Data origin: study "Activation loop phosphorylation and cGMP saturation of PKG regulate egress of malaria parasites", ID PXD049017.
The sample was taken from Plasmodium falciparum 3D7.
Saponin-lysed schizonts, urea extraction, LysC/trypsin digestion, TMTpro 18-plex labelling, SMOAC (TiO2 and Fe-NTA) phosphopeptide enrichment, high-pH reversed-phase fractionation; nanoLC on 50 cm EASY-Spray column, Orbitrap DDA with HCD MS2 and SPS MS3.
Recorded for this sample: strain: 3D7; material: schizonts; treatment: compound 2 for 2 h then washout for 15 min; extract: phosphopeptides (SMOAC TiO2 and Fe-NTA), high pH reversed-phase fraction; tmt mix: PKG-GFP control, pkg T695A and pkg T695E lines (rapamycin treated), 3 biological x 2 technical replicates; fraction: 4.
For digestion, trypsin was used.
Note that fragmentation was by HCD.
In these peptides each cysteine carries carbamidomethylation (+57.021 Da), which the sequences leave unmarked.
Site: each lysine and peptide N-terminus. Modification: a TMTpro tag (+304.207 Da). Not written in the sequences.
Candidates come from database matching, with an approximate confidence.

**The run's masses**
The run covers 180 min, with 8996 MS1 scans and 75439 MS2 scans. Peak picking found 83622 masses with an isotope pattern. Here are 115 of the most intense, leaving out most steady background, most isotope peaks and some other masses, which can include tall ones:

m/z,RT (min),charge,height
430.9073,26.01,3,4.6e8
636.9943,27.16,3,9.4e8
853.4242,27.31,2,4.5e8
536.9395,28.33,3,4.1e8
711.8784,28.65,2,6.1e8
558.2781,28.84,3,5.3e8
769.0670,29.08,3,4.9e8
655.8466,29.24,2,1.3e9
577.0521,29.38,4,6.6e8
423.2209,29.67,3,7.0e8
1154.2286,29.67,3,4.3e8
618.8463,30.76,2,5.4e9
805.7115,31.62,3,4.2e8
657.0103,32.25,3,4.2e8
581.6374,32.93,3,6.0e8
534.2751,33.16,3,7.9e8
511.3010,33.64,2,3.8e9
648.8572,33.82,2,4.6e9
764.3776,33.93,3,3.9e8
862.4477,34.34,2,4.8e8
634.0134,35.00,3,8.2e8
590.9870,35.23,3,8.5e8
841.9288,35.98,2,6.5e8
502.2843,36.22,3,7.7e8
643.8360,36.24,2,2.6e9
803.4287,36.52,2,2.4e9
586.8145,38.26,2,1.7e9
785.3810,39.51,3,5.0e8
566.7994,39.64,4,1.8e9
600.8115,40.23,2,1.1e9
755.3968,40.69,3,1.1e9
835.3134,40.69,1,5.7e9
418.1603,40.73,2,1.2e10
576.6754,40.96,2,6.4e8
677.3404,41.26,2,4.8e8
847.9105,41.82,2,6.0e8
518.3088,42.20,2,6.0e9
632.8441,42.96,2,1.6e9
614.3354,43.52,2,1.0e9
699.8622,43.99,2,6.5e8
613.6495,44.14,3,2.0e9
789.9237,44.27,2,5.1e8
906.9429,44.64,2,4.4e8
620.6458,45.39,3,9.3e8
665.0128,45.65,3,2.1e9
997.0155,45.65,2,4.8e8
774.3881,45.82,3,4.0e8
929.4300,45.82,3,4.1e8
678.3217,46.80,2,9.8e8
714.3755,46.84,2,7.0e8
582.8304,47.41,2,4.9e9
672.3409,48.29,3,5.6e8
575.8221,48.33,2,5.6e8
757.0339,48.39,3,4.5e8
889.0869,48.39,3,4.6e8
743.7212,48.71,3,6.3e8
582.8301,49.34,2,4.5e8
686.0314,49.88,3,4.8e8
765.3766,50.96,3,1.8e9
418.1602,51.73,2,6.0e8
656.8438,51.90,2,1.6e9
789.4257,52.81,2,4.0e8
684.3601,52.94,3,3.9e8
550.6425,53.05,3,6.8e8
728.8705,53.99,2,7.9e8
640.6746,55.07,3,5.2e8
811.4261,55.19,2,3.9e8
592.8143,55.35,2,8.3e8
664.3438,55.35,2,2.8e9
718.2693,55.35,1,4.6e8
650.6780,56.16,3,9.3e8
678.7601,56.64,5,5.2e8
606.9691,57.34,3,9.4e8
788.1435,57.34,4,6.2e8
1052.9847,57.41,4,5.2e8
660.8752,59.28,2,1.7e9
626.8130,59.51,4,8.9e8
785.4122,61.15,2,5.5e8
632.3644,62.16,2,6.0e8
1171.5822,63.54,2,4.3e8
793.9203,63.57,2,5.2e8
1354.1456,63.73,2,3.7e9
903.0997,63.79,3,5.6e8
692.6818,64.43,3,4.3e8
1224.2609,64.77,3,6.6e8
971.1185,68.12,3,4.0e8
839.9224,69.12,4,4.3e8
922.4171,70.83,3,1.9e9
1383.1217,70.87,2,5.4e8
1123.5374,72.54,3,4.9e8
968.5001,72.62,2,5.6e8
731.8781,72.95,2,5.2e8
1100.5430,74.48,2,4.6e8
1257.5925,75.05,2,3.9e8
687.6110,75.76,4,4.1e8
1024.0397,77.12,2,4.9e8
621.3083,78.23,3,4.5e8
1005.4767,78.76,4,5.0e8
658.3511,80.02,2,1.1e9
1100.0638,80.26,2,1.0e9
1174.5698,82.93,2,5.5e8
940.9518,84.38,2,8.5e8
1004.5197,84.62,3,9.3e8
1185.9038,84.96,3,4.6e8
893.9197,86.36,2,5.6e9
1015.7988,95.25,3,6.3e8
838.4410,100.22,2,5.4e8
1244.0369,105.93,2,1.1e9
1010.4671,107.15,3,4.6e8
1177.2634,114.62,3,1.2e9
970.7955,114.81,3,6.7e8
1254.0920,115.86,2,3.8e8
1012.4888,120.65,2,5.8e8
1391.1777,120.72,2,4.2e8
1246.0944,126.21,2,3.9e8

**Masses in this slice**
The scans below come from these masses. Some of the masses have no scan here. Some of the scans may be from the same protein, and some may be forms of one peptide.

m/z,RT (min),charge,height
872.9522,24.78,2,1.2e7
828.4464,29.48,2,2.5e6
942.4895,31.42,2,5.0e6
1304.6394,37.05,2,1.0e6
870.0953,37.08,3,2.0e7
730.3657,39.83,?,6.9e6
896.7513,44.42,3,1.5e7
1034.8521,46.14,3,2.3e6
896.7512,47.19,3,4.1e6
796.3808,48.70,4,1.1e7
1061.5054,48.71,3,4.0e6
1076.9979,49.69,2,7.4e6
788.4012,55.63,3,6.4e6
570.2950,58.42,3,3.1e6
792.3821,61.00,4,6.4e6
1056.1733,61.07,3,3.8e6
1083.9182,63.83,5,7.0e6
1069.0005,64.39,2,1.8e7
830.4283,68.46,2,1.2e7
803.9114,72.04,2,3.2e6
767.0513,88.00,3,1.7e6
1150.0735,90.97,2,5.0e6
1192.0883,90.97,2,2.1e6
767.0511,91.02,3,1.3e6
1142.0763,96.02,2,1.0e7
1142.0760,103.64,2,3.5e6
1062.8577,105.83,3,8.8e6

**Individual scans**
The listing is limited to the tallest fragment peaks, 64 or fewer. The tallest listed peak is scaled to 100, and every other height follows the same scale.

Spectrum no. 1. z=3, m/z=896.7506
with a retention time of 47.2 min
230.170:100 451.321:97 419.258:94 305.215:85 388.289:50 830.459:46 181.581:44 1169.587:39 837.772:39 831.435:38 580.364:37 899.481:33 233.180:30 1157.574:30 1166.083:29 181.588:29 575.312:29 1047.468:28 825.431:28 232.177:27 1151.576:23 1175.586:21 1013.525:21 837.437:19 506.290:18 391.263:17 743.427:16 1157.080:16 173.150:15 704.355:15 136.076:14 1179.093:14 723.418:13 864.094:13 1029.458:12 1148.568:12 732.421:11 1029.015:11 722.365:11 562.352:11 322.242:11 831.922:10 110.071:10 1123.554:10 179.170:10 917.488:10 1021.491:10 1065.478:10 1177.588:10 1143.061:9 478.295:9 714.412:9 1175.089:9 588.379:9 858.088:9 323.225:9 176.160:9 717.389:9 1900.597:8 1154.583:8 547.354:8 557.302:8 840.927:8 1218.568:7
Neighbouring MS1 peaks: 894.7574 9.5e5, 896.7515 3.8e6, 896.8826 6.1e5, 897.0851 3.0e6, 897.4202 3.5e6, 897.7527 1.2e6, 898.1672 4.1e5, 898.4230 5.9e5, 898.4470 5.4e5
Peak labels:
451.321	y1
419.258	b1
305.215	cleaved tag
830.459	y4
580.364	y2
899.481	y5-H3PO4
575.312	b3-H3PO4
1047.468	b7-H3PO4
1013.525	y6-H3PO4
506.290	b2
391.263	a1
743.427	y3
704.355	b4-H3PO4
136.076	imm Y
723.418	y7-H3PO4^2
864.094	prec-H3PO4^3
562.352	y2-H2O
478.295	a2
Possible sequences:
1. NSS(ph)ENNDKNS(ph)SYEK [0.85]
2. NSS(ph)ENNDKNSS(ph)YEK [0.10]
Protein: Nucleoporin NUP205, putative (PF3D7_1364200, A0A5K1K9A0)

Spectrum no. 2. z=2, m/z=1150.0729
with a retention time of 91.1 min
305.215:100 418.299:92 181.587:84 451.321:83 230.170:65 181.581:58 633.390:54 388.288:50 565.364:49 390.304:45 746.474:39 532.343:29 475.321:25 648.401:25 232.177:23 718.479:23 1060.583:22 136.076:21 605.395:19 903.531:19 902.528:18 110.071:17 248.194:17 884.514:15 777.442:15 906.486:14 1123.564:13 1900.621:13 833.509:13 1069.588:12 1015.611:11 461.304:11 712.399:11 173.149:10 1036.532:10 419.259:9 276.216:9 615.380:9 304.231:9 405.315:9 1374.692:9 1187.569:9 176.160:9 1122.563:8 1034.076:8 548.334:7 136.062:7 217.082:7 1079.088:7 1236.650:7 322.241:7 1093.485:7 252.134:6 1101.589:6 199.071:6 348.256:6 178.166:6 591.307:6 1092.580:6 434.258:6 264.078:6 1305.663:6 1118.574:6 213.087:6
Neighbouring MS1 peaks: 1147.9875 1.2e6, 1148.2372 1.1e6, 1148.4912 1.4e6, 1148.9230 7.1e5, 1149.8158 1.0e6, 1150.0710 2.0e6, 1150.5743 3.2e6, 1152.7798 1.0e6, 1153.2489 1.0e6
Peak labels:
305.215	cleaved tag
418.299	b1
451.321	y1
633.390	b4
565.364	y2
390.304	a1
746.474	b5
532.343	b3
475.321	b2
648.401	y3-CH4SO
718.479	a5
605.395	a4
903.531	b7-H3PO4+i
902.528	b7-H3PO4
777.442	y4-CH4SO
906.486	y5-CH4SO
833.509	b6
1015.611	b8-H3PO4
712.399	y3
615.380	b4-H2O
1122.563	y7-CH4SO
548.334	y2-NH3
Possible sequences:
1. LGGTISS(ph)ISEEEM(ox)NK [0.70]
2. LGGTISSIS(ph)EEEM(ox)NK [0.30]
Protein: Ubiquitin regulatory protein, putative (PF3D7_0808300, Q8IAS1)

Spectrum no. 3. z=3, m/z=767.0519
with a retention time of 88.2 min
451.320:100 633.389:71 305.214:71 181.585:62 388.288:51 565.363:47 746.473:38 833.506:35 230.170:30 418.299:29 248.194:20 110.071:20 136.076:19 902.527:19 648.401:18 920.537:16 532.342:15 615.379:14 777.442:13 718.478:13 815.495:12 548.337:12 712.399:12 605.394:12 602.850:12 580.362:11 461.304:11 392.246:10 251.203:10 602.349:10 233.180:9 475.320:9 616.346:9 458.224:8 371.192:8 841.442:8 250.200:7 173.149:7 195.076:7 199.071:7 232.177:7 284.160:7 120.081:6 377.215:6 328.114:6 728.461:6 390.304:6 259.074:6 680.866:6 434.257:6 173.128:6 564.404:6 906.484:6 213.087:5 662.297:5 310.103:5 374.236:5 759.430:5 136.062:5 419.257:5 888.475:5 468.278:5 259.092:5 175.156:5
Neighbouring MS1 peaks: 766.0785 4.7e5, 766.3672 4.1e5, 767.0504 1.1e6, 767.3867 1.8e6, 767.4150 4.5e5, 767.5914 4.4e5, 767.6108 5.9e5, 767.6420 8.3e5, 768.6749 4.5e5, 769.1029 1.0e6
Peak labels:
451.320	y1
633.389	b4
305.214	cleaved tag
565.363	y2
746.473	b5
833.506	b6
418.299	b1
902.527	b7-H2O
648.401	y3-CH4SO
920.537	b7
532.342	b3
615.379	b4-H2O
777.442	y4-CH4SO
718.478	a5
815.495	b6-H2O
548.337	y2-NH3
712.399	y3
605.394	a4
475.320	b2
841.442	y4
728.461	b5-H2O
390.304	a1
906.484	y5-CH4SO
259.092	internal EE
Possible sequences:
1. LGGTISSIS(ph)EEEM(ox)NK [0.98]
Protein: Ubiquitin regulatory protein, putative (PF3D7_0808300, Q8IAS1)

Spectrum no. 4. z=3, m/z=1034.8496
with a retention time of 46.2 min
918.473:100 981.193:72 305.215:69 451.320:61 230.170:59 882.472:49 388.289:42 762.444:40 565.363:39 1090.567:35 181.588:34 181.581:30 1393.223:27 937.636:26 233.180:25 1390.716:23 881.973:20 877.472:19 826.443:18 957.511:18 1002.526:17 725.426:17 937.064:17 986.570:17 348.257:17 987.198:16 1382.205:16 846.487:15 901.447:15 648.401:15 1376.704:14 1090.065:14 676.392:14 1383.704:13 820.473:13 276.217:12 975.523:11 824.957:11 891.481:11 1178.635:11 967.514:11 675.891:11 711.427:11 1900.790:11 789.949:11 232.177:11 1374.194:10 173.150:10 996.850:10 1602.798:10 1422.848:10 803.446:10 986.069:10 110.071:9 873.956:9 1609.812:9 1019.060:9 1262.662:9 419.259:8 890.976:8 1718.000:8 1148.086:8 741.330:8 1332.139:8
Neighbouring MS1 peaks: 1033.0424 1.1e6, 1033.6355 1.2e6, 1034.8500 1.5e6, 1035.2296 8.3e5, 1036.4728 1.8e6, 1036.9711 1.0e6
Peak labels:
918.473	b5
305.215	cleaved tag
451.320	y1
762.444	y4-CH4SO
565.363	y2
1090.567	b14-H3PO4^2+i
881.973	b10-H3PO4^2
877.472	y5-CH4SO
826.443	y4
725.426	b7^2
901.447	b5-NH3
648.401	y3-CH4SO
1090.065	b14-H3PO4^2
676.392	b6^2+i
1178.635	y8-CH4SO
675.891	b6^2
789.949	b8^2
803.446	b4
419.259	b1
Possible sequences:
1. NNRNDKVES(ph)DSTIDNM(ox)NK [0.50]
2. NNRNDKVESDS(ph)TIDNM(ox)NK [0.30]
3. NNRNDKVESDST(ph)IDNM(ox)NK [0.15]
Protein: OTU-like cysteine protease (PF3D7_1031400.2, A0A144A039)

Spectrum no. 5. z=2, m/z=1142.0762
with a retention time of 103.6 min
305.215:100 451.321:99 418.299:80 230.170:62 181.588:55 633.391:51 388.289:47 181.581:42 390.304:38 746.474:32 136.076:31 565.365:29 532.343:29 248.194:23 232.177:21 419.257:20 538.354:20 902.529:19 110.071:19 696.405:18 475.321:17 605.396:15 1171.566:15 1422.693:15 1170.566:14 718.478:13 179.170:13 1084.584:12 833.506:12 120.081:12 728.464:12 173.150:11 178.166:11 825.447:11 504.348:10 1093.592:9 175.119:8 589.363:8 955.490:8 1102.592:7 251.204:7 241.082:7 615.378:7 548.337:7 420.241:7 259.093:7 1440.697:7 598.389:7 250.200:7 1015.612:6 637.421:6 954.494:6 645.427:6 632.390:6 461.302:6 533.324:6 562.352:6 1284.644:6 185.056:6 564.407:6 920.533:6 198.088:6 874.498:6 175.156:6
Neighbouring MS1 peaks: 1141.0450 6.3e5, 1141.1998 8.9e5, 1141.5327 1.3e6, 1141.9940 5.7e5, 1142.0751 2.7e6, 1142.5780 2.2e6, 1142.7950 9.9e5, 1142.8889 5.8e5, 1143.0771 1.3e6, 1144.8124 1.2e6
Against scan 3, the neutral mass is about 16.00 Da lighter. The peaks in common include scan 3's b1, b2, b3, b4, b5, b6, y1 and y2. Shifted by that mass: that scan's y3 to 696.405, y4 to 825.447.
Peak labels:
305.215	cleaved tag
451.321	y1
418.299	b1
633.391	b4
390.304	a1
746.474	b5
565.365	y2
532.343	b3
902.529	b7-H3PO4
696.405	y3
475.321	b2
605.396	a4
1171.566	y7+i
1170.566	y7
718.478	a5
833.506	b6
728.464	b5-H2O
825.447	y4
504.348	a3
241.082	internal EE-H2O
615.378	b4-H2O
548.337	y2-NH3
259.093	internal EE
1440.697	b11-H2O
1015.612	b8-H3PO4
954.494	y5
Possible sequences:
1. LGGTISS(ph)ISEEEMNK [0.90]
2. LGGTIS(ph)SISEEEMNK [0.05]
Protein: Ubiquitin regulatory protein, putative (PF3D7_0808300, Q8IAS1)

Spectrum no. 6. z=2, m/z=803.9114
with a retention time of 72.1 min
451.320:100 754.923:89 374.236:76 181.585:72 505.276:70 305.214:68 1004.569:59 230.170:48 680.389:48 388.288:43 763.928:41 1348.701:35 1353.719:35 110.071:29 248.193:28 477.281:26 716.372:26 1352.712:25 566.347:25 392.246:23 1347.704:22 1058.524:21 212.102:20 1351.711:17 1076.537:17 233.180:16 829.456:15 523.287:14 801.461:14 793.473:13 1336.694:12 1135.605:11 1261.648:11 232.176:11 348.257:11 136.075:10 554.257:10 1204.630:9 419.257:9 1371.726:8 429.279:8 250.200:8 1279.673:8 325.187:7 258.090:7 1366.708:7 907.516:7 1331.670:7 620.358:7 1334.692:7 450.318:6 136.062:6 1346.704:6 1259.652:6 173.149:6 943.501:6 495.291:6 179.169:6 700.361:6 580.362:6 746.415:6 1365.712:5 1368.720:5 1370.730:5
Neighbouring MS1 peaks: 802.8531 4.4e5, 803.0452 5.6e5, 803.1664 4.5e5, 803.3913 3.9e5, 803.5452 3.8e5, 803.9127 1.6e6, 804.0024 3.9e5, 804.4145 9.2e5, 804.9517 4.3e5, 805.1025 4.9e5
Peak labels:
451.320	y1
754.923	prec-H3PO4^2
505.276	b2-H3PO4
305.214	cleaved tag
1004.569	y6
680.389	y3
716.372	b4-H3PO4
566.347	y2
1058.524	b7-H3PO4
829.456	b5-H3PO4
793.473	y4
1135.605	y7
554.257	internal PNIND
325.187	internal PNI
907.516	y5
943.501	b6-H3PO4
Possible sequences:
1. S(ph)MPNINDK [0.99]
Protein: OTU-like cysteine protease (PF3D7_1031400.2, A0A144A039)

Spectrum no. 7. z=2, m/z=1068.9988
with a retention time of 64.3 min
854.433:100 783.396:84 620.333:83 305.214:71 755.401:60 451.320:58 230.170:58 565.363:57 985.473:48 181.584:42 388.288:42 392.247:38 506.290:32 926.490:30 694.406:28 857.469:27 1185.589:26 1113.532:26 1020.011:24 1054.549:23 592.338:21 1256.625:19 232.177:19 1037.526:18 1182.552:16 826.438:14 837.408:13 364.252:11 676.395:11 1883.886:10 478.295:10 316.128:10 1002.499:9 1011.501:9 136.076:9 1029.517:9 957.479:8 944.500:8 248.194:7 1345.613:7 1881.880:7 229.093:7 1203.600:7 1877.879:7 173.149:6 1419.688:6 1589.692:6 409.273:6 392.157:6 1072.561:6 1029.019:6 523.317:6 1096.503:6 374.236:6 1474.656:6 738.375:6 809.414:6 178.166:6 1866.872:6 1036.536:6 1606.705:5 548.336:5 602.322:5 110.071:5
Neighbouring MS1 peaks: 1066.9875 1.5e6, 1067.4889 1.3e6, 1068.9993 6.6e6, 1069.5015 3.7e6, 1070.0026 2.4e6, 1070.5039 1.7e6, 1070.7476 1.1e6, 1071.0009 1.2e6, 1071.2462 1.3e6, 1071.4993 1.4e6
Peak labels:
854.433	b5
783.396	b4
620.333	b3
305.214	cleaved tag
755.401	a4
451.320	y1
565.363	y2
985.473	b6
392.247	b1
506.290	b2
926.490	y5-H3PO4
694.406	y3
857.469	y4
1185.589	y7-H3PO4
1113.532	b7
1020.011	prec-H3PO4^2
1054.549	y6-H3PO4
592.338	a3
1256.625	y8-H3PO4
1182.552	b8-H3PO4
826.438	a5
837.408	b5-NH3
364.252	a1
676.395	y3-H2O
478.295	a2
136.076	imm Y
957.479	a6
1345.613	b9-H3PO4
229.093	internal NN
1419.688	y9-H3PO4
392.157	internal NNY
1096.503	b7-NH3
1474.656	b10-H3PO4
548.336	y2-NH3
602.322	b3-H2O
Possible sequences:
1. SNNYAMQS(ph)YENK [0.99]
Protein: RNA-binding protein, putative (PF3D7_0603100, C6KSN1)

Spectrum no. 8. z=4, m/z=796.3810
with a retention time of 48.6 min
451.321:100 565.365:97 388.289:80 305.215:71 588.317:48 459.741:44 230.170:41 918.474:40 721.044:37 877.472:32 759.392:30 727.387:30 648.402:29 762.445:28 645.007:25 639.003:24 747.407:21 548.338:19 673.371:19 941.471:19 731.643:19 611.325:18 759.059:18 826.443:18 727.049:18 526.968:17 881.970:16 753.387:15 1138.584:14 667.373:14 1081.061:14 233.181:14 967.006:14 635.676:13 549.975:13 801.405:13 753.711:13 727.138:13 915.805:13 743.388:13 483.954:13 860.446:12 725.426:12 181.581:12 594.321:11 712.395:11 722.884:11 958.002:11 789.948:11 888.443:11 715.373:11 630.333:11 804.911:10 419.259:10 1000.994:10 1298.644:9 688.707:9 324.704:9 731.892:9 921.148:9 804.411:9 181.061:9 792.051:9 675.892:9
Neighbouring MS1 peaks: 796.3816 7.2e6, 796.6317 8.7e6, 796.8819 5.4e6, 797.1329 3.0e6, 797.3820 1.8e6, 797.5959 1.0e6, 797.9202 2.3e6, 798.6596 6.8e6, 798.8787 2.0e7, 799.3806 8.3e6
Peak labels:
451.321	y1
565.365	y2
305.215	cleaved tag
459.741	b5^2
918.474	b5
877.472	y5-CH4SO
648.402	y3-CH4SO
762.445	y4-CH4SO
548.338	y2-NH3
941.471	y5
826.443	y4
526.968	b8^3
881.970	b10-H3PO4^2
1138.584	y7-NH3
667.373	b6-NH3^2
483.954	b7^3
725.426	b7^2
712.395	y3
789.948	b8^2
419.259	b1
675.892	b6^2
Possible sequences:
1. NNRNDKVES(ph)DS(ph)TIDNM(ox)NK [0.65]
2. NNRNDKVES(ph)DST(ph)IDNM(ox)NK [0.30]
Protein: OTU-like cysteine protease (PF3D7_1031400.2, A0A144A039)

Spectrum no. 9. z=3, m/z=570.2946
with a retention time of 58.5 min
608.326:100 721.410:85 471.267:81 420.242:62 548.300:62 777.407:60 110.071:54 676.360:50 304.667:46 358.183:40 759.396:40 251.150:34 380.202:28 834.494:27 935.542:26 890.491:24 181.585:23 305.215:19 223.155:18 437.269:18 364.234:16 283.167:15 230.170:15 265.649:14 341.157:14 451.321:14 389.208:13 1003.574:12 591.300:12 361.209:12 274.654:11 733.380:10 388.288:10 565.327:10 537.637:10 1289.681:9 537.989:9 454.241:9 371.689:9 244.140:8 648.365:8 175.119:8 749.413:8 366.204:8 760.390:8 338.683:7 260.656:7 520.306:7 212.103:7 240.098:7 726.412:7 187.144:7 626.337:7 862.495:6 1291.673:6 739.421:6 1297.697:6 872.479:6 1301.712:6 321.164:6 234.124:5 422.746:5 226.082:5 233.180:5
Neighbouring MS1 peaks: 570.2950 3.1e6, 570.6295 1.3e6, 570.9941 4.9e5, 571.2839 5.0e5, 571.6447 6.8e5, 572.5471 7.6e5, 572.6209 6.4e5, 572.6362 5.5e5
Peak labels:
608.326	y5-H3PO4
721.410	y6-H3PO4
471.267	y4-H3PO4
420.242	b1
548.300	b2
777.407	b4
110.071	imm H
676.360	b3
304.667	y5-H3PO4^2
358.183	y3-H3PO4
759.396	b4-H2O
251.150	internal LH
834.494	y7-H3PO4
935.542	y8-H3PO4
890.491	b5
305.215	cleaved tag
223.155	internal LH-CO
364.234	internal ILH
1003.574	b6
361.209	y6-H3PO4^2
537.637	prec-H3PO4^3
244.140	y2-H3PO4
648.365	a3
175.119	y1
749.413	a4
520.306	a2
862.495	a5
872.479	b5-H2O
Possible sequences:
1. DQQTILHLNS(ph)R [0.99]
Protein: OTU-like cysteine protease (PF3D7_1031400.2, A0A144A039)

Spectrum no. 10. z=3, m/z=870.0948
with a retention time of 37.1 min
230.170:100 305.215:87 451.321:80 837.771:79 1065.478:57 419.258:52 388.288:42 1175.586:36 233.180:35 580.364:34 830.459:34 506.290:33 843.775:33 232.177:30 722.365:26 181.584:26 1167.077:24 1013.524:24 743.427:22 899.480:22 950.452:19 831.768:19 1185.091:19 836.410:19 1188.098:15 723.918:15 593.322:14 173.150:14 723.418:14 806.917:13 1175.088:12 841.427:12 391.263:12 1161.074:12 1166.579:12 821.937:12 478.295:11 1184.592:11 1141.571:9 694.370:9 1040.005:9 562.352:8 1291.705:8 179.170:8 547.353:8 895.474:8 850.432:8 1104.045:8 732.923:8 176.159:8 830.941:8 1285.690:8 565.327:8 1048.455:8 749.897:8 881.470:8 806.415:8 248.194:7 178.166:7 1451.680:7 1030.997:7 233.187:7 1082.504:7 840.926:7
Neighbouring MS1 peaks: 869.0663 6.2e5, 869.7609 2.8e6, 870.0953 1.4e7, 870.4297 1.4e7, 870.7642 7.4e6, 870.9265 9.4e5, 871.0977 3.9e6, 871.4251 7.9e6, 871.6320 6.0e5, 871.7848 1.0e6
Against scan 1, the neutral mass is about 79.97 Da lighter. The peaks in common include scan 1's b1, b2, y1, y2, y3 and y4.
Peak labels:
305.215	cleaved tag
451.321	y1
1065.478	b7
419.258	b1
580.364	y2
830.459	y4
506.290	b2
722.365	b4
1013.524	y6-H3PO4
743.427	y3
899.480	y5-H3PO4
950.452	b6
836.410	b5
723.918	y7-H3PO4^2+i
593.322	b3
723.418	y7-H3PO4^2
806.917	b9^2+i
841.427	b10-H3PO4^2+i
391.263	a1
478.295	a2
694.370	a4
562.352	y2-H2O
565.327	a3
1048.455	b7-NH3
806.415	b9^2
840.926	b10-H3PO4^2
Possible sequences:
1. NSSENNDKNS(ph)SYEK [0.98]
Protein: Nucleoporin NUP205, putative (PF3D7_1364200, A0A5K1K9A0)

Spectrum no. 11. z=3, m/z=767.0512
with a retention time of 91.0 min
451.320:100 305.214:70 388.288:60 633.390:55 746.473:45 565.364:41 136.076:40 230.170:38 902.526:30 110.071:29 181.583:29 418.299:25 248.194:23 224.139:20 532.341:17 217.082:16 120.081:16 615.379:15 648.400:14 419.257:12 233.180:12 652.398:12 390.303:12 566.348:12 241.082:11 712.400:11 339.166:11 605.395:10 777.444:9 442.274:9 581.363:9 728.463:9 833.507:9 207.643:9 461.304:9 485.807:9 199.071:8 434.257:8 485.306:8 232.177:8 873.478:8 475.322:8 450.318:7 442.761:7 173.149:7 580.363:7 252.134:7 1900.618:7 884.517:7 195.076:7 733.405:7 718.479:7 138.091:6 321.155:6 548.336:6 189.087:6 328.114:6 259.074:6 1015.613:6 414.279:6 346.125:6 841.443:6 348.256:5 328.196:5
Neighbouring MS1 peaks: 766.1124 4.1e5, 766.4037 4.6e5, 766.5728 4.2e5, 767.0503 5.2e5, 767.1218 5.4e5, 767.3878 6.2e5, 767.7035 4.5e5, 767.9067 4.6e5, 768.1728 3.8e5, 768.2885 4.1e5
The same precursor as scan 3, but 3 min later. A modification may sit on another residue here, which would move the fragments between the two sites. Recurring here: that scan's b3, b4, b5, b6, y1, y2, y3 and y4.
Peak labels:
451.320	y1
305.214	cleaved tag
633.390	b4
746.473	b5
565.364	y2
902.526	b7-H3PO4
418.299	b1
532.341	b3
615.379	b4-H2O
648.400	y3-CH4SO
390.303	a1
712.400	y3
605.395	a4
777.444	y4-CH4SO
728.463	b5-H2O
833.507	b6
475.322	b2
718.479	a5
548.336	y2-NH3
328.114	internal SEE-H2O
1015.613	b8-H3PO4
346.125	internal SEE
841.443	y4
Possible sequences:
1. LGGTISS(ph)ISEEEM(ox)NK [0.75]
2. LGGTISSIS(ph)EEEM(ox)NK [0.20]
Protein: Ubiquitin regulatory protein, putative (PF3D7_0808300, Q8IAS1)

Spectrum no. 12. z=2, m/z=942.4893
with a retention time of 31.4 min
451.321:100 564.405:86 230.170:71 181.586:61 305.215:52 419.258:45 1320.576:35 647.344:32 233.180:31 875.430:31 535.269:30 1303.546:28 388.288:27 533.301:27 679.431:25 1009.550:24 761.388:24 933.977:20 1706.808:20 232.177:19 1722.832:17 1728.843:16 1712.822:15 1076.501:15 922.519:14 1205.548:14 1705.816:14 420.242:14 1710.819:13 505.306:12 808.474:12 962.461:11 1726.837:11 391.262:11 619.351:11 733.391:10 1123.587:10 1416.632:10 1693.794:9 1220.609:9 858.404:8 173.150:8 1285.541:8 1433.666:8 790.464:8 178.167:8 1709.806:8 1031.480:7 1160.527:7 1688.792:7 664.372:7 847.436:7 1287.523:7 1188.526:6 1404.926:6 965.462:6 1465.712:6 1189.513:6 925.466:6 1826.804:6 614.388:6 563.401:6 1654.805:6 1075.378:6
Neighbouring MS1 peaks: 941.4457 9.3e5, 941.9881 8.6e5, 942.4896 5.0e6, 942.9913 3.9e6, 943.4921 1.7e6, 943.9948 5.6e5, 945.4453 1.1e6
Peak labels:
451.321	y1
564.405	y2
305.215	cleaved tag
419.258	b1
1320.576	b9
647.344	b3
875.430	b5
1303.546	b9-NH3
533.301	b2
679.431	y3
1009.550	y6
761.388	b4
933.977	prec-NH3^2
1076.501	b7
922.519	y5
1205.548	b8
505.306	a2
808.474	y4
962.461	b6
391.262	a1
619.351	a3
733.391	a4
1123.587	y7
1416.632	b10-NH3
1220.609	y8-NH3
858.404	b5-NH3
1433.666	b10
790.464	y4-H2O
847.436	a5
1188.526	b8-NH3
1465.712	y10
Possible sequences:
1. NNNNNSNEDLK [0.99]
Protein: non-specific serine/threonine protein kinase (PF3D7_1121900, Q8IIE7)

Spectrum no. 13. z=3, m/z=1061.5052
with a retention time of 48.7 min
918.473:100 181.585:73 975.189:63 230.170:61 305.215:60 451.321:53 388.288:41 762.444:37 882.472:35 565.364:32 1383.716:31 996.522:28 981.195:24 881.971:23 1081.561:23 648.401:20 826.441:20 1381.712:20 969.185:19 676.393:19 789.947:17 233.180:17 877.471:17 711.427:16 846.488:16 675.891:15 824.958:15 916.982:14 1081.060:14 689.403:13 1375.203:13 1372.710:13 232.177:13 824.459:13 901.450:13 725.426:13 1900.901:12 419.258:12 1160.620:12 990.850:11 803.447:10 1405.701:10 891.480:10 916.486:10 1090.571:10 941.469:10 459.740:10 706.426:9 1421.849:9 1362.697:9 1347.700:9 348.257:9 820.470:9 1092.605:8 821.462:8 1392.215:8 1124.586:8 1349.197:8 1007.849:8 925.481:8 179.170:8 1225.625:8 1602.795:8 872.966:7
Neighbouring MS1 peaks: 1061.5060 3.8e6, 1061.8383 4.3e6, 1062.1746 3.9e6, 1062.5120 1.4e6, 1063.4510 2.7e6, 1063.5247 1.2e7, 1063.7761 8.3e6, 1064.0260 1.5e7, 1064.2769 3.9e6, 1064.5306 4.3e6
Peak labels:
918.473	b5
305.215	cleaved tag
451.321	y1
762.444	y4-CH4SO
882.472	b10-H3PO4^2+i
565.364	y2
881.971	b10-H3PO4^2
648.401	y3-CH4SO
826.441	y4
676.393	b6^2+i
789.947	b8^2
877.471	y5-CH4SO
675.891	b6^2
824.958	b9-H3PO4^2+i
689.403	b3
824.459	b9-H3PO4^2
901.450	b5-NH3
725.426	b7^2
419.258	b1
803.447	b4
941.469	y5
459.740	b5^2
925.481	b11-H3PO4^2
Possible sequences:
1. NNRNDKVES(ph)DST(ph)IDNM(ox)NK [0.65]
2. NNRNDKVES(ph)DS(ph)TIDNM(ox)NK [0.30]
Protein: OTU-like cysteine protease (PF3D7_1031400.2, A0A144A039)

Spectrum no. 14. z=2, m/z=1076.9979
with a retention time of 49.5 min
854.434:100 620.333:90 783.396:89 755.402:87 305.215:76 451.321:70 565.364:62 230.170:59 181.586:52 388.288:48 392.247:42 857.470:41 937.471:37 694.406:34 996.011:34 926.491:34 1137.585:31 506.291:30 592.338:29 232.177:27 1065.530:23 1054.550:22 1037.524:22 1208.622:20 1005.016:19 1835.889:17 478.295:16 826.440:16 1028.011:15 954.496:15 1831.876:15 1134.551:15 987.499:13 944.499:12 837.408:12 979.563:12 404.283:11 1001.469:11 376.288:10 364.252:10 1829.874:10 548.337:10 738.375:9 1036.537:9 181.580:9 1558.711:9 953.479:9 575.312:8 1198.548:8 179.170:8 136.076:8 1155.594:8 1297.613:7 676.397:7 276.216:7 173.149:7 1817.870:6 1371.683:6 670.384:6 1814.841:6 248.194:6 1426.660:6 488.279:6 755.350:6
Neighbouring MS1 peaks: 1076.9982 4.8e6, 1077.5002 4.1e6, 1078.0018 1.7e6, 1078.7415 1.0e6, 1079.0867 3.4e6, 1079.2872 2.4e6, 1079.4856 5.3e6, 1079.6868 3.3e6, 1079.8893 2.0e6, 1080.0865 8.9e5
Compared with scan 7, the neutral mass is about 16.00 Da heavier. Shared peaks include that scan's b2, b3, b4, b5, y1, y2, y3 and y4. Moved by the same mass: scan 7's b6 to 1001.469.
Peak labels:
854.434	b5
620.333	b3
783.396	b4
755.402	a4
305.215	cleaved tag
451.321	y1
565.364	y2
392.247	b1
857.470	y4
937.471	b6-CH4SO
694.406	y3
926.491	y5-H3PO4
506.291	b2
592.338	a3
1065.530	b7-CH4SO
1054.550	y6-H3PO4
478.295	a2
826.440	a5
1028.011	prec-H3PO4^2
837.408	b5-NH3
1001.469	b6
364.252	a1
548.337	y2-NH3
1198.548	b8-H3PO4
136.076	imm Y
676.397	y3-H2O
488.279	b2-H2O
Possible sequences:
1. SNNYAM(ox)QS(ph)YENK [0.99]
Protein: RNA-binding protein, putative (PF3D7_0603100, C6KSN1)

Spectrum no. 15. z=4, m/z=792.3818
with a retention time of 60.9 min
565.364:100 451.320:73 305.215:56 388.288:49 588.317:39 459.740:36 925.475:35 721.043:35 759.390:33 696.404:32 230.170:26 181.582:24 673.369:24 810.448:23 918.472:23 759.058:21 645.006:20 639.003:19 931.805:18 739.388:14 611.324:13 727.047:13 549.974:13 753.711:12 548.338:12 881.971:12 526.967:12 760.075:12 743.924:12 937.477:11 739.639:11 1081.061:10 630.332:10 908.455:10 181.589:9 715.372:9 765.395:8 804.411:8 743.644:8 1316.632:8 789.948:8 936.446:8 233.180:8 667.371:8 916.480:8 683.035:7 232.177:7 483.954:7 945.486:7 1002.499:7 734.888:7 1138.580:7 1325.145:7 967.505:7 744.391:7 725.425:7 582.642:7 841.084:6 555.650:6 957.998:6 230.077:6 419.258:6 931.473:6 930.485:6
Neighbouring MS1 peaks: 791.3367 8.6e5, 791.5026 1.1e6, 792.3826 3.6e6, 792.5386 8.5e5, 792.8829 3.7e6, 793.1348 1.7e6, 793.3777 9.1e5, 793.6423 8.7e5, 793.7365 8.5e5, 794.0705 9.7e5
Peak labels:
565.364	y2
451.320	y1
305.215	cleaved tag
459.740	b5^2
925.475	y5
696.404	y3
810.448	y4
918.472	b5
548.338	y2-NH3
881.971	b10-H3PO4^2
526.967	b8^3
908.455	y5-NH3
789.948	b8^2
483.954	b7^3
725.425	b7^2
419.258	b1
Possible sequences:
1. NNRNDKVES(ph)DS(ph)TIDNMNK [0.75]
2. NNRNDKVES(ph)DST(ph)IDNMNK [0.20]
Protein: OTU-like cysteine protease (PF3D7_1031400.2, A0A144A039)

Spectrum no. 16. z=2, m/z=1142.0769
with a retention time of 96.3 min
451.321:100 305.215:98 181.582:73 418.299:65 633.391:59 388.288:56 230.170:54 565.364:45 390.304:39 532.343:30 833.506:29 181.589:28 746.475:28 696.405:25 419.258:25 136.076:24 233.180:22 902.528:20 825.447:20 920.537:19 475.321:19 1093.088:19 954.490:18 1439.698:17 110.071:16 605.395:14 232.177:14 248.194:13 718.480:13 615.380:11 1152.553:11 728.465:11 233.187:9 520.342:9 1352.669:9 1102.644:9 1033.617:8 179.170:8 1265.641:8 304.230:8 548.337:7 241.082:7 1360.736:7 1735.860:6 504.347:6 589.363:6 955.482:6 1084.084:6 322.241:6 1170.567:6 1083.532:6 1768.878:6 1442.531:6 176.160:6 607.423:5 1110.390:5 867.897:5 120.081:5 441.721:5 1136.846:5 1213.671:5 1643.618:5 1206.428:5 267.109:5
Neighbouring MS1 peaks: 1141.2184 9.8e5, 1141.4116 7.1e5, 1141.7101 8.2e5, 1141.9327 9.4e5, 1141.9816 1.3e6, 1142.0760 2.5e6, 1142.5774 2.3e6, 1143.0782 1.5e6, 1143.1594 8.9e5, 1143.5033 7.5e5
The same precursor as scan 5, but 7 min earlier. A modification may sit on another residue here, which would move the fragments between the two sites. Recurring here: scan 5's b4, b5, b6, y1, y2, y3, y4 and y5.
Peak labels:
451.321	y1
305.215	cleaved tag
418.299	b1
633.391	b4
565.364	y2
390.304	a1
532.343	b3
833.506	b6
746.475	b5
696.405	y3
902.528	b7-H2O
825.447	y4
920.537	b7
475.321	b2
1093.088	prec-H3PO4^2
954.490	y5
1439.698	y10-H3PO4
605.395	a4
718.480	a5
615.380	b4-H2O
1152.553	y7-H3PO4
728.465	b5-H2O
1352.669	y9-H3PO4
1102.644	b9-H3PO4
1033.617	b8
1265.641	y8-H3PO4
548.337	y2-NH3
1360.736	b11-H3PO4
504.347	a3
1083.532	y6
867.897	y12-NH3^2
Possible sequences:
1. LGGTISSIS(ph)EEEMNK [0.99]
Protein: Ubiquitin regulatory protein, putative (PF3D7_0808300, Q8IAS1)

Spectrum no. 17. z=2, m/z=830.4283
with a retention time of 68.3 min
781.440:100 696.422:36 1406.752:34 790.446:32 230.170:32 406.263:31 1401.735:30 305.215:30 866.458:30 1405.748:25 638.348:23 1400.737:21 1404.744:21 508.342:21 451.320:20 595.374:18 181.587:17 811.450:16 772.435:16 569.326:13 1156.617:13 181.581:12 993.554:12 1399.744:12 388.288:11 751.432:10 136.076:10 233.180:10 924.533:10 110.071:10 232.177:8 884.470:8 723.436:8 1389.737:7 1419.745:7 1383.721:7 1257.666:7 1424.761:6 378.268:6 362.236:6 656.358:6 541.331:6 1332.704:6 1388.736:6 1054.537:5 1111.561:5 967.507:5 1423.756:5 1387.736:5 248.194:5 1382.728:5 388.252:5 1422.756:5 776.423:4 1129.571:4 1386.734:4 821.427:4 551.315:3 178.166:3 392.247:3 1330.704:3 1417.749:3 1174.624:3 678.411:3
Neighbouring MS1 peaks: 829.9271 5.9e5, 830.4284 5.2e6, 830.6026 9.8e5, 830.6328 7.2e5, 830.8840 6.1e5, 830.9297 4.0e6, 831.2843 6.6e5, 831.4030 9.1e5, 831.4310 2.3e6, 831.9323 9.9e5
Peak labels:
781.440	prec-H3PO4^2
696.422	y4
406.263	b1
305.215	cleaved tag
866.458	b5-H3PO4
638.348	b3-H3PO4
508.342	y2
451.320	y1
595.374	y3
811.450	y5
569.326	b2
1156.617	y8-H3PO4
993.554	y7-H3PO4
751.432	b4-H3PO4
136.076	imm Y
924.533	y6
378.268	a1
541.331	a2
1054.537	b7-H3PO4
1111.561	b8-H3PO4
967.507	b6-H3PO4
821.427	prec-H2O^2
551.315	b2-H2O
678.411	y4-H2O
Possible sequences:
1. TYS(ph)LDTSGK [0.99]
Protein: Nucleoporin NUP205, putative (PF3D7_1364200, A0A5K1K9A0)

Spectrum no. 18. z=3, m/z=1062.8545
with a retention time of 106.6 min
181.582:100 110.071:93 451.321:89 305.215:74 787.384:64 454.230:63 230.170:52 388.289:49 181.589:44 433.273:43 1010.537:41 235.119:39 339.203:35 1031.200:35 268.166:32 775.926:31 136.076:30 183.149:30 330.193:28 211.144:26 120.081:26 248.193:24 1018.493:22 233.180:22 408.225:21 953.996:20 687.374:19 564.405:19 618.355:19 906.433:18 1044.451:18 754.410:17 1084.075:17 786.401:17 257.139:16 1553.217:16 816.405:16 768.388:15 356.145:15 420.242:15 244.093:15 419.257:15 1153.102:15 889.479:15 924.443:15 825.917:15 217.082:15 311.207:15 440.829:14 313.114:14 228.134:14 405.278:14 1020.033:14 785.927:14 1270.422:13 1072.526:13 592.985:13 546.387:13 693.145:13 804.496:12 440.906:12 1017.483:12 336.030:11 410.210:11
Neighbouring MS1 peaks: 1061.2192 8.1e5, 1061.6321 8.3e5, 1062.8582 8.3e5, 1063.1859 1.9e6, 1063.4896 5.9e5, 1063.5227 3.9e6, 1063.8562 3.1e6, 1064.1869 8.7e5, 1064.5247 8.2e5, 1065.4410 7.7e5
Peak labels: no ion series assigned
Possible sequences: unassigned

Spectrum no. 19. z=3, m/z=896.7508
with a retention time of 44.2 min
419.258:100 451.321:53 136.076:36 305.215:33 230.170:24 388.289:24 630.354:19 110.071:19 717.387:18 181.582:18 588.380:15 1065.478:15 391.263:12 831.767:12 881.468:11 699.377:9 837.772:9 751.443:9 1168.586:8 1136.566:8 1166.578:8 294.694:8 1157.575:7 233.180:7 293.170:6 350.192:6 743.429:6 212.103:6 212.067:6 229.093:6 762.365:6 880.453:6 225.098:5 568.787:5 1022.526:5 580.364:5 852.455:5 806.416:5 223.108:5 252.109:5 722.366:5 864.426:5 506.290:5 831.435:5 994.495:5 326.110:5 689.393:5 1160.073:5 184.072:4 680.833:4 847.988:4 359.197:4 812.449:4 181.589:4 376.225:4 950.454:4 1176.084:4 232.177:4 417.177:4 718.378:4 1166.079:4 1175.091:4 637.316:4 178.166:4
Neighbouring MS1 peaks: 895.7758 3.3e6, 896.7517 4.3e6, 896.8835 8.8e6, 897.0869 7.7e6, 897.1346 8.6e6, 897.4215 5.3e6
The same precursor as scan 1, but 3 min earlier. A modification may sit on another residue here, which would move the fragments between the two sites. Recurring here: scan 1's b1, b2, y1, y2 and y3.
Peak labels:
419.258	b1
451.321	y1
136.076	imm Y
305.215	cleaved tag
1065.478	b7
391.263	a1
743.429	y3
580.364	y2
806.416	b9^2
722.366	b4
506.290	b2
812.449	y4-H3PO4
950.454	b6
Possible sequences:
1. NSSENNDKNS(ph)S(ph)YEK [0.99]
Protein: Nucleoporin NUP205, putative (PF3D7_1364200, A0A5K1K9A0)

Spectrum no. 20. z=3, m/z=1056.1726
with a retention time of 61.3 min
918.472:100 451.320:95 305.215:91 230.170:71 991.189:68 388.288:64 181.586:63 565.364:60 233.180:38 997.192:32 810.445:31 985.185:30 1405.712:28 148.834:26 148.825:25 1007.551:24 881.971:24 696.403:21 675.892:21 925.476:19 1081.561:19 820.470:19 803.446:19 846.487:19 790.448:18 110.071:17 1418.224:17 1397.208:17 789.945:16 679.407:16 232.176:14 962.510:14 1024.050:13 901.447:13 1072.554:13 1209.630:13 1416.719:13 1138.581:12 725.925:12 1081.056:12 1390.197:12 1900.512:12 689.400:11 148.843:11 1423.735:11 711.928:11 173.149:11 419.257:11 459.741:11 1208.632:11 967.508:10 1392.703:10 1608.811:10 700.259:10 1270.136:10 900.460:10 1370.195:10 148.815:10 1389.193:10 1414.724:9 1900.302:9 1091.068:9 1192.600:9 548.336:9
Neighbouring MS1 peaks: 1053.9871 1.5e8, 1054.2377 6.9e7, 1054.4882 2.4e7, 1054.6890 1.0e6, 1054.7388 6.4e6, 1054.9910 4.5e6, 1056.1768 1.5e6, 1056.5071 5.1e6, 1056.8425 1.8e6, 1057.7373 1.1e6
Peak labels:
918.472	b5
451.320	y1
305.215	cleaved tag
565.364	y2
810.445	y4
881.971	b10-H3PO4^2
696.403	y3
675.892	b6^2
925.476	y5
803.446	b4
790.448	b8^2+i
789.945	b8^2
901.447	b5-NH3
1209.630	y8-H3PO4+i
689.400	b3
419.257	b1
459.741	b5^2
1208.632	y8-H3PO4
900.460	b5-H2O
548.336	y2-NH3
Possible sequences:
1. NNRNDKVES(ph)DS(ph)TIDNMNK [0.65]
2. NNRNDKVES(ph)DST(ph)IDNMNK [0.35]
Protein: OTU-like cysteine protease (PF3D7_1031400.2, A0A144A039)

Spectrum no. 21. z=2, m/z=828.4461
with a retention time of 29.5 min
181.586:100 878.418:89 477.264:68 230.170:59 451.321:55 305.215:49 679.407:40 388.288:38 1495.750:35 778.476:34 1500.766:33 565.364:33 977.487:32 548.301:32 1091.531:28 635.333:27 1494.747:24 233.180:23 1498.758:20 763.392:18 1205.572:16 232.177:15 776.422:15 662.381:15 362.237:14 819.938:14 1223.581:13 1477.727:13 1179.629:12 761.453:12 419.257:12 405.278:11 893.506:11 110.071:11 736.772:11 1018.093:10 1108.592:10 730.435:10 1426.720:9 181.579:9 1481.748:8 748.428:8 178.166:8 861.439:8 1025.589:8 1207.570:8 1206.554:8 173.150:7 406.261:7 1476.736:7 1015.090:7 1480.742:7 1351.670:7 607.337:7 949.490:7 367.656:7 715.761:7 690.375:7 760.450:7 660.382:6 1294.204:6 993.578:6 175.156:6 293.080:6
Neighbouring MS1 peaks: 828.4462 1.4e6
Peak labels:
878.418	b6
477.264	b2
451.321	y1
305.215	cleaved tag
679.407	y3
778.476	y4
565.364	y2
977.487	b7
548.301	b3
1091.531	b8
635.333	b4
763.392	b5
1205.572	b9
662.381	y3-NH3
362.237	b1
819.938	prec-NH3^2
1179.629	y8
761.453	y4-NH3
893.506	y5
1108.592	y7
607.337	a4
949.490	a7
Possible sequences:
1. GDASQDVNNK [0.99]
Protein: OTU-like cysteine protease (PF3D7_1031400.2, A0A144A039)

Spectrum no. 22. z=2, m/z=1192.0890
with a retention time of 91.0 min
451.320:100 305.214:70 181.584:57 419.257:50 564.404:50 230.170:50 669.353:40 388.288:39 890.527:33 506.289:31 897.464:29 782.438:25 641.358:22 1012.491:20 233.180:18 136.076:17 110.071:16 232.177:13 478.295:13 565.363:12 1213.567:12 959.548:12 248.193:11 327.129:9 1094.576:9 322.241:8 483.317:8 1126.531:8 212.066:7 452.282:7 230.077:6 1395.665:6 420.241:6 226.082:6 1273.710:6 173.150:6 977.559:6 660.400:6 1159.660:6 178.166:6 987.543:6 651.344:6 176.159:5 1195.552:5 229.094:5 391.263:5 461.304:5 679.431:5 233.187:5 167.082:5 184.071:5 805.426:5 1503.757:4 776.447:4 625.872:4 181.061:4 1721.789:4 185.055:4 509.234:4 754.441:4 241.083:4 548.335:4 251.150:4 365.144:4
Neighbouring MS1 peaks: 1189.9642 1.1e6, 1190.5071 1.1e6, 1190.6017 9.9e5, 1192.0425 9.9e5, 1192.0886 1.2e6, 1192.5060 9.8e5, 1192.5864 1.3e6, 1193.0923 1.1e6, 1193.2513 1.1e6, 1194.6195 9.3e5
Peak labels:
451.320	y1
305.214	cleaved tag
419.257	b1
564.404	y2
669.353	b3
890.527	y5
506.289	b2
897.464	b5
782.438	b4
641.358	a3
1012.491	b6
136.076	imm Y
478.295	a2
1213.567	b8
959.548	y6-H3PO4
327.129	internal PND
1126.531	b7
230.077	internal DN
1395.665	b10-H3PO4
1273.710	y9-H3PO4
1159.660	y8-H3PO4
651.344	b3-H2O
1195.552	b8-H2O
391.263	a1
679.431	y3
1503.757	y11-H3PO4
776.447	y4-NH3
1721.789	b13-H3PO4
754.441	a4
Possible sequences:
1. NSYIDDNSIS(ph)PNDIK [0.90]
2. NSYIDDNS(ph)ISPNDIK [0.05]
Protein: OTU-like cysteine protease (PF3D7_1031400.2, A0A144A039)

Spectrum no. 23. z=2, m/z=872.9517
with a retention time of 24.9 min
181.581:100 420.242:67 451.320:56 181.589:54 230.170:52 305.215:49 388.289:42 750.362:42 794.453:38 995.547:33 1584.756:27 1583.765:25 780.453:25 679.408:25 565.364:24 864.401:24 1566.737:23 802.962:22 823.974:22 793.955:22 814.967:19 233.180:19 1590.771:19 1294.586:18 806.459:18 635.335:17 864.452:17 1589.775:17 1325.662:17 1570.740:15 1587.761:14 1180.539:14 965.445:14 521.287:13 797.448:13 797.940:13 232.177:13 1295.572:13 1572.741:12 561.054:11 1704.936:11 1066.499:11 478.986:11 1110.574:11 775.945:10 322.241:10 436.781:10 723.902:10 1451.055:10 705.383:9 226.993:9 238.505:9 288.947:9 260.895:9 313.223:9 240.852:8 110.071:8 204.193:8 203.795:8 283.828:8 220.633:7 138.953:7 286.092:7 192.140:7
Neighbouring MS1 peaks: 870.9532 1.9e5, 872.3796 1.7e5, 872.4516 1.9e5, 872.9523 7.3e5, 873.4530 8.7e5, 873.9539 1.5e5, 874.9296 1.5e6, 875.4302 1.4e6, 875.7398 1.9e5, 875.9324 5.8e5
Peak labels:
420.242	b1
451.320	y1
305.215	cleaved tag
750.362	b4
995.547	y6
780.453	y4
679.408	y3
565.364	y2
864.401	b5
1294.586	b9
635.335	b3
1325.662	y9
1180.539	b8
965.445	b6
521.287	b2
1066.499	b7
1110.574	y7
Possible sequences:
1. DTNDNTTNNK [0.99]
Protein: EMP1-trafficking protein (PF3D7_1302000, Q8IEI6)

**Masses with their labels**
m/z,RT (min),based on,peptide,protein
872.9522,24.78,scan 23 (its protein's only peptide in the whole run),DTNDNTTNNK,EMP1-trafficking protein (Q8IEI6) (rests on one peptide)
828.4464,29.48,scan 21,GDASQDVNNK,OTU-like cysteine protease (A0A144A039)
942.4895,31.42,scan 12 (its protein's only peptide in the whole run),NNNNNSNEDLK,non-specific serine/threonine protein kinase (Q8IIE7) (rests on one peptide)
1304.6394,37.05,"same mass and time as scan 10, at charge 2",NSSENNDKNS(ph)SYEK,"Nucleoporin NUP205, putative (A0A5K1K9A0)"
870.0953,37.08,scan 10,NSSENNDKNS(ph)SYEK,"Nucleoporin NUP205, putative (A0A5K1K9A0)"
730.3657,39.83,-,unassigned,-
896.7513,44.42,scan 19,NSSENNDKNS(ph)S(ph)YEK,"Nucleoporin NUP205, putative (A0A5K1K9A0)"
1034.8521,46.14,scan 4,NNRNDKVES(ph)DSTIDNM(ox)NK (site uncertain),OTU-like cysteine protease (A0A144A039)
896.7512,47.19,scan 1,NSS(ph)ENNDKNS(ph)SYEK (site uncertain),"Nucleoporin NUP205, putative (A0A5K1K9A0)"
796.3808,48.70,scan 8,NNRNDKVES(ph)DS(ph)TIDNM(ox)NK (site uncertain),OTU-like cysteine protease (A0A144A039)
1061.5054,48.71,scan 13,NNRNDKVES(ph)DST(ph)IDNM(ox)NK (site uncertain),OTU-like cysteine protease (A0A144A039)
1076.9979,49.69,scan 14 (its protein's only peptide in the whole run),SNNYAM(ox)QS(ph)YENK,"RNA-binding protein, putative (C6KSN1) (rests on one peptide)"
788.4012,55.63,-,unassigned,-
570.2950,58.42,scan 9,DQQTILHLNS(ph)R,OTU-like cysteine protease (A0A144A039)
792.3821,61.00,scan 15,NNRNDKVES(ph)DS(ph)TIDNMNK (site uncertain),OTU-like cysteine protease (A0A144A039)
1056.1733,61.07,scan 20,NNRNDKVES(ph)DS(ph)TIDNMNK (site uncertain),OTU-like cysteine protease (A0A144A039)
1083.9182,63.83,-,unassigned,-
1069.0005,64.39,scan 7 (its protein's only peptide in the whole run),SNNYAMQS(ph)YENK,"RNA-binding protein, putative (C6KSN1) (rests on one peptide)"
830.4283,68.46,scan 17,TYS(ph)LDTSGK,"Nucleoporin NUP205, putative (A0A5K1K9A0)"
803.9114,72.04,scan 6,S(ph)MPNINDK,OTU-like cysteine protease (A0A144A039)
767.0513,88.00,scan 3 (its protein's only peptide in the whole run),LGGTISSIS(ph)EEEM(ox)NK,"Ubiquitin regulatory protein, putative (Q8IAS1) (rests on one peptide)"
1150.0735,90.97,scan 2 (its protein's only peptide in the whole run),LGGTISS(ph)ISEEEM(ox)NK (site uncertain),"Ubiquitin regulatory protein, putative (Q8IAS1) (rests on one peptide)"
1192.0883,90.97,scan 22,NSYIDDNSIS(ph)PNDIK (site uncertain),OTU-like cysteine protease (A0A144A039)
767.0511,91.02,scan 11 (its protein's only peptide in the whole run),LGGTISS(ph)ISEEEM(ox)NK (site uncertain),"Ubiquitin regulatory protein, putative (Q8IAS1) (rests on one peptide)"
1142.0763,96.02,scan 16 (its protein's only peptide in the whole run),LGGTISSIS(ph)EEEMNK,"Ubiquitin regulatory protein, putative (Q8IAS1) (rests on one peptide)"
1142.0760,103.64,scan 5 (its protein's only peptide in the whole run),LGGTISS(ph)ISEEEMNK (site uncertain),"Ubiquitin regulatory protein, putative (Q8IAS1) (rests on one peptide)"
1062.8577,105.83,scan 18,unassigned,-

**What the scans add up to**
- Scans 1, 10, 17 and 19: 2 peptides of Nucleoporin NUP205, putative (PF3D7_1364200, A0A5K1K9A0). These scans cover residues 211-224 and 512-520 of its 1813 residues.
- Scans 4, 6, 8, 9, 13, 15, 20, 21 and 22: 5 peptides of OTU-like cysteine protease (PF3D7_1031400.2, A0A144A039). These scans cover residues 305-312, 320-337, 569-583, 623-632 and 804-814 of its 945 residues.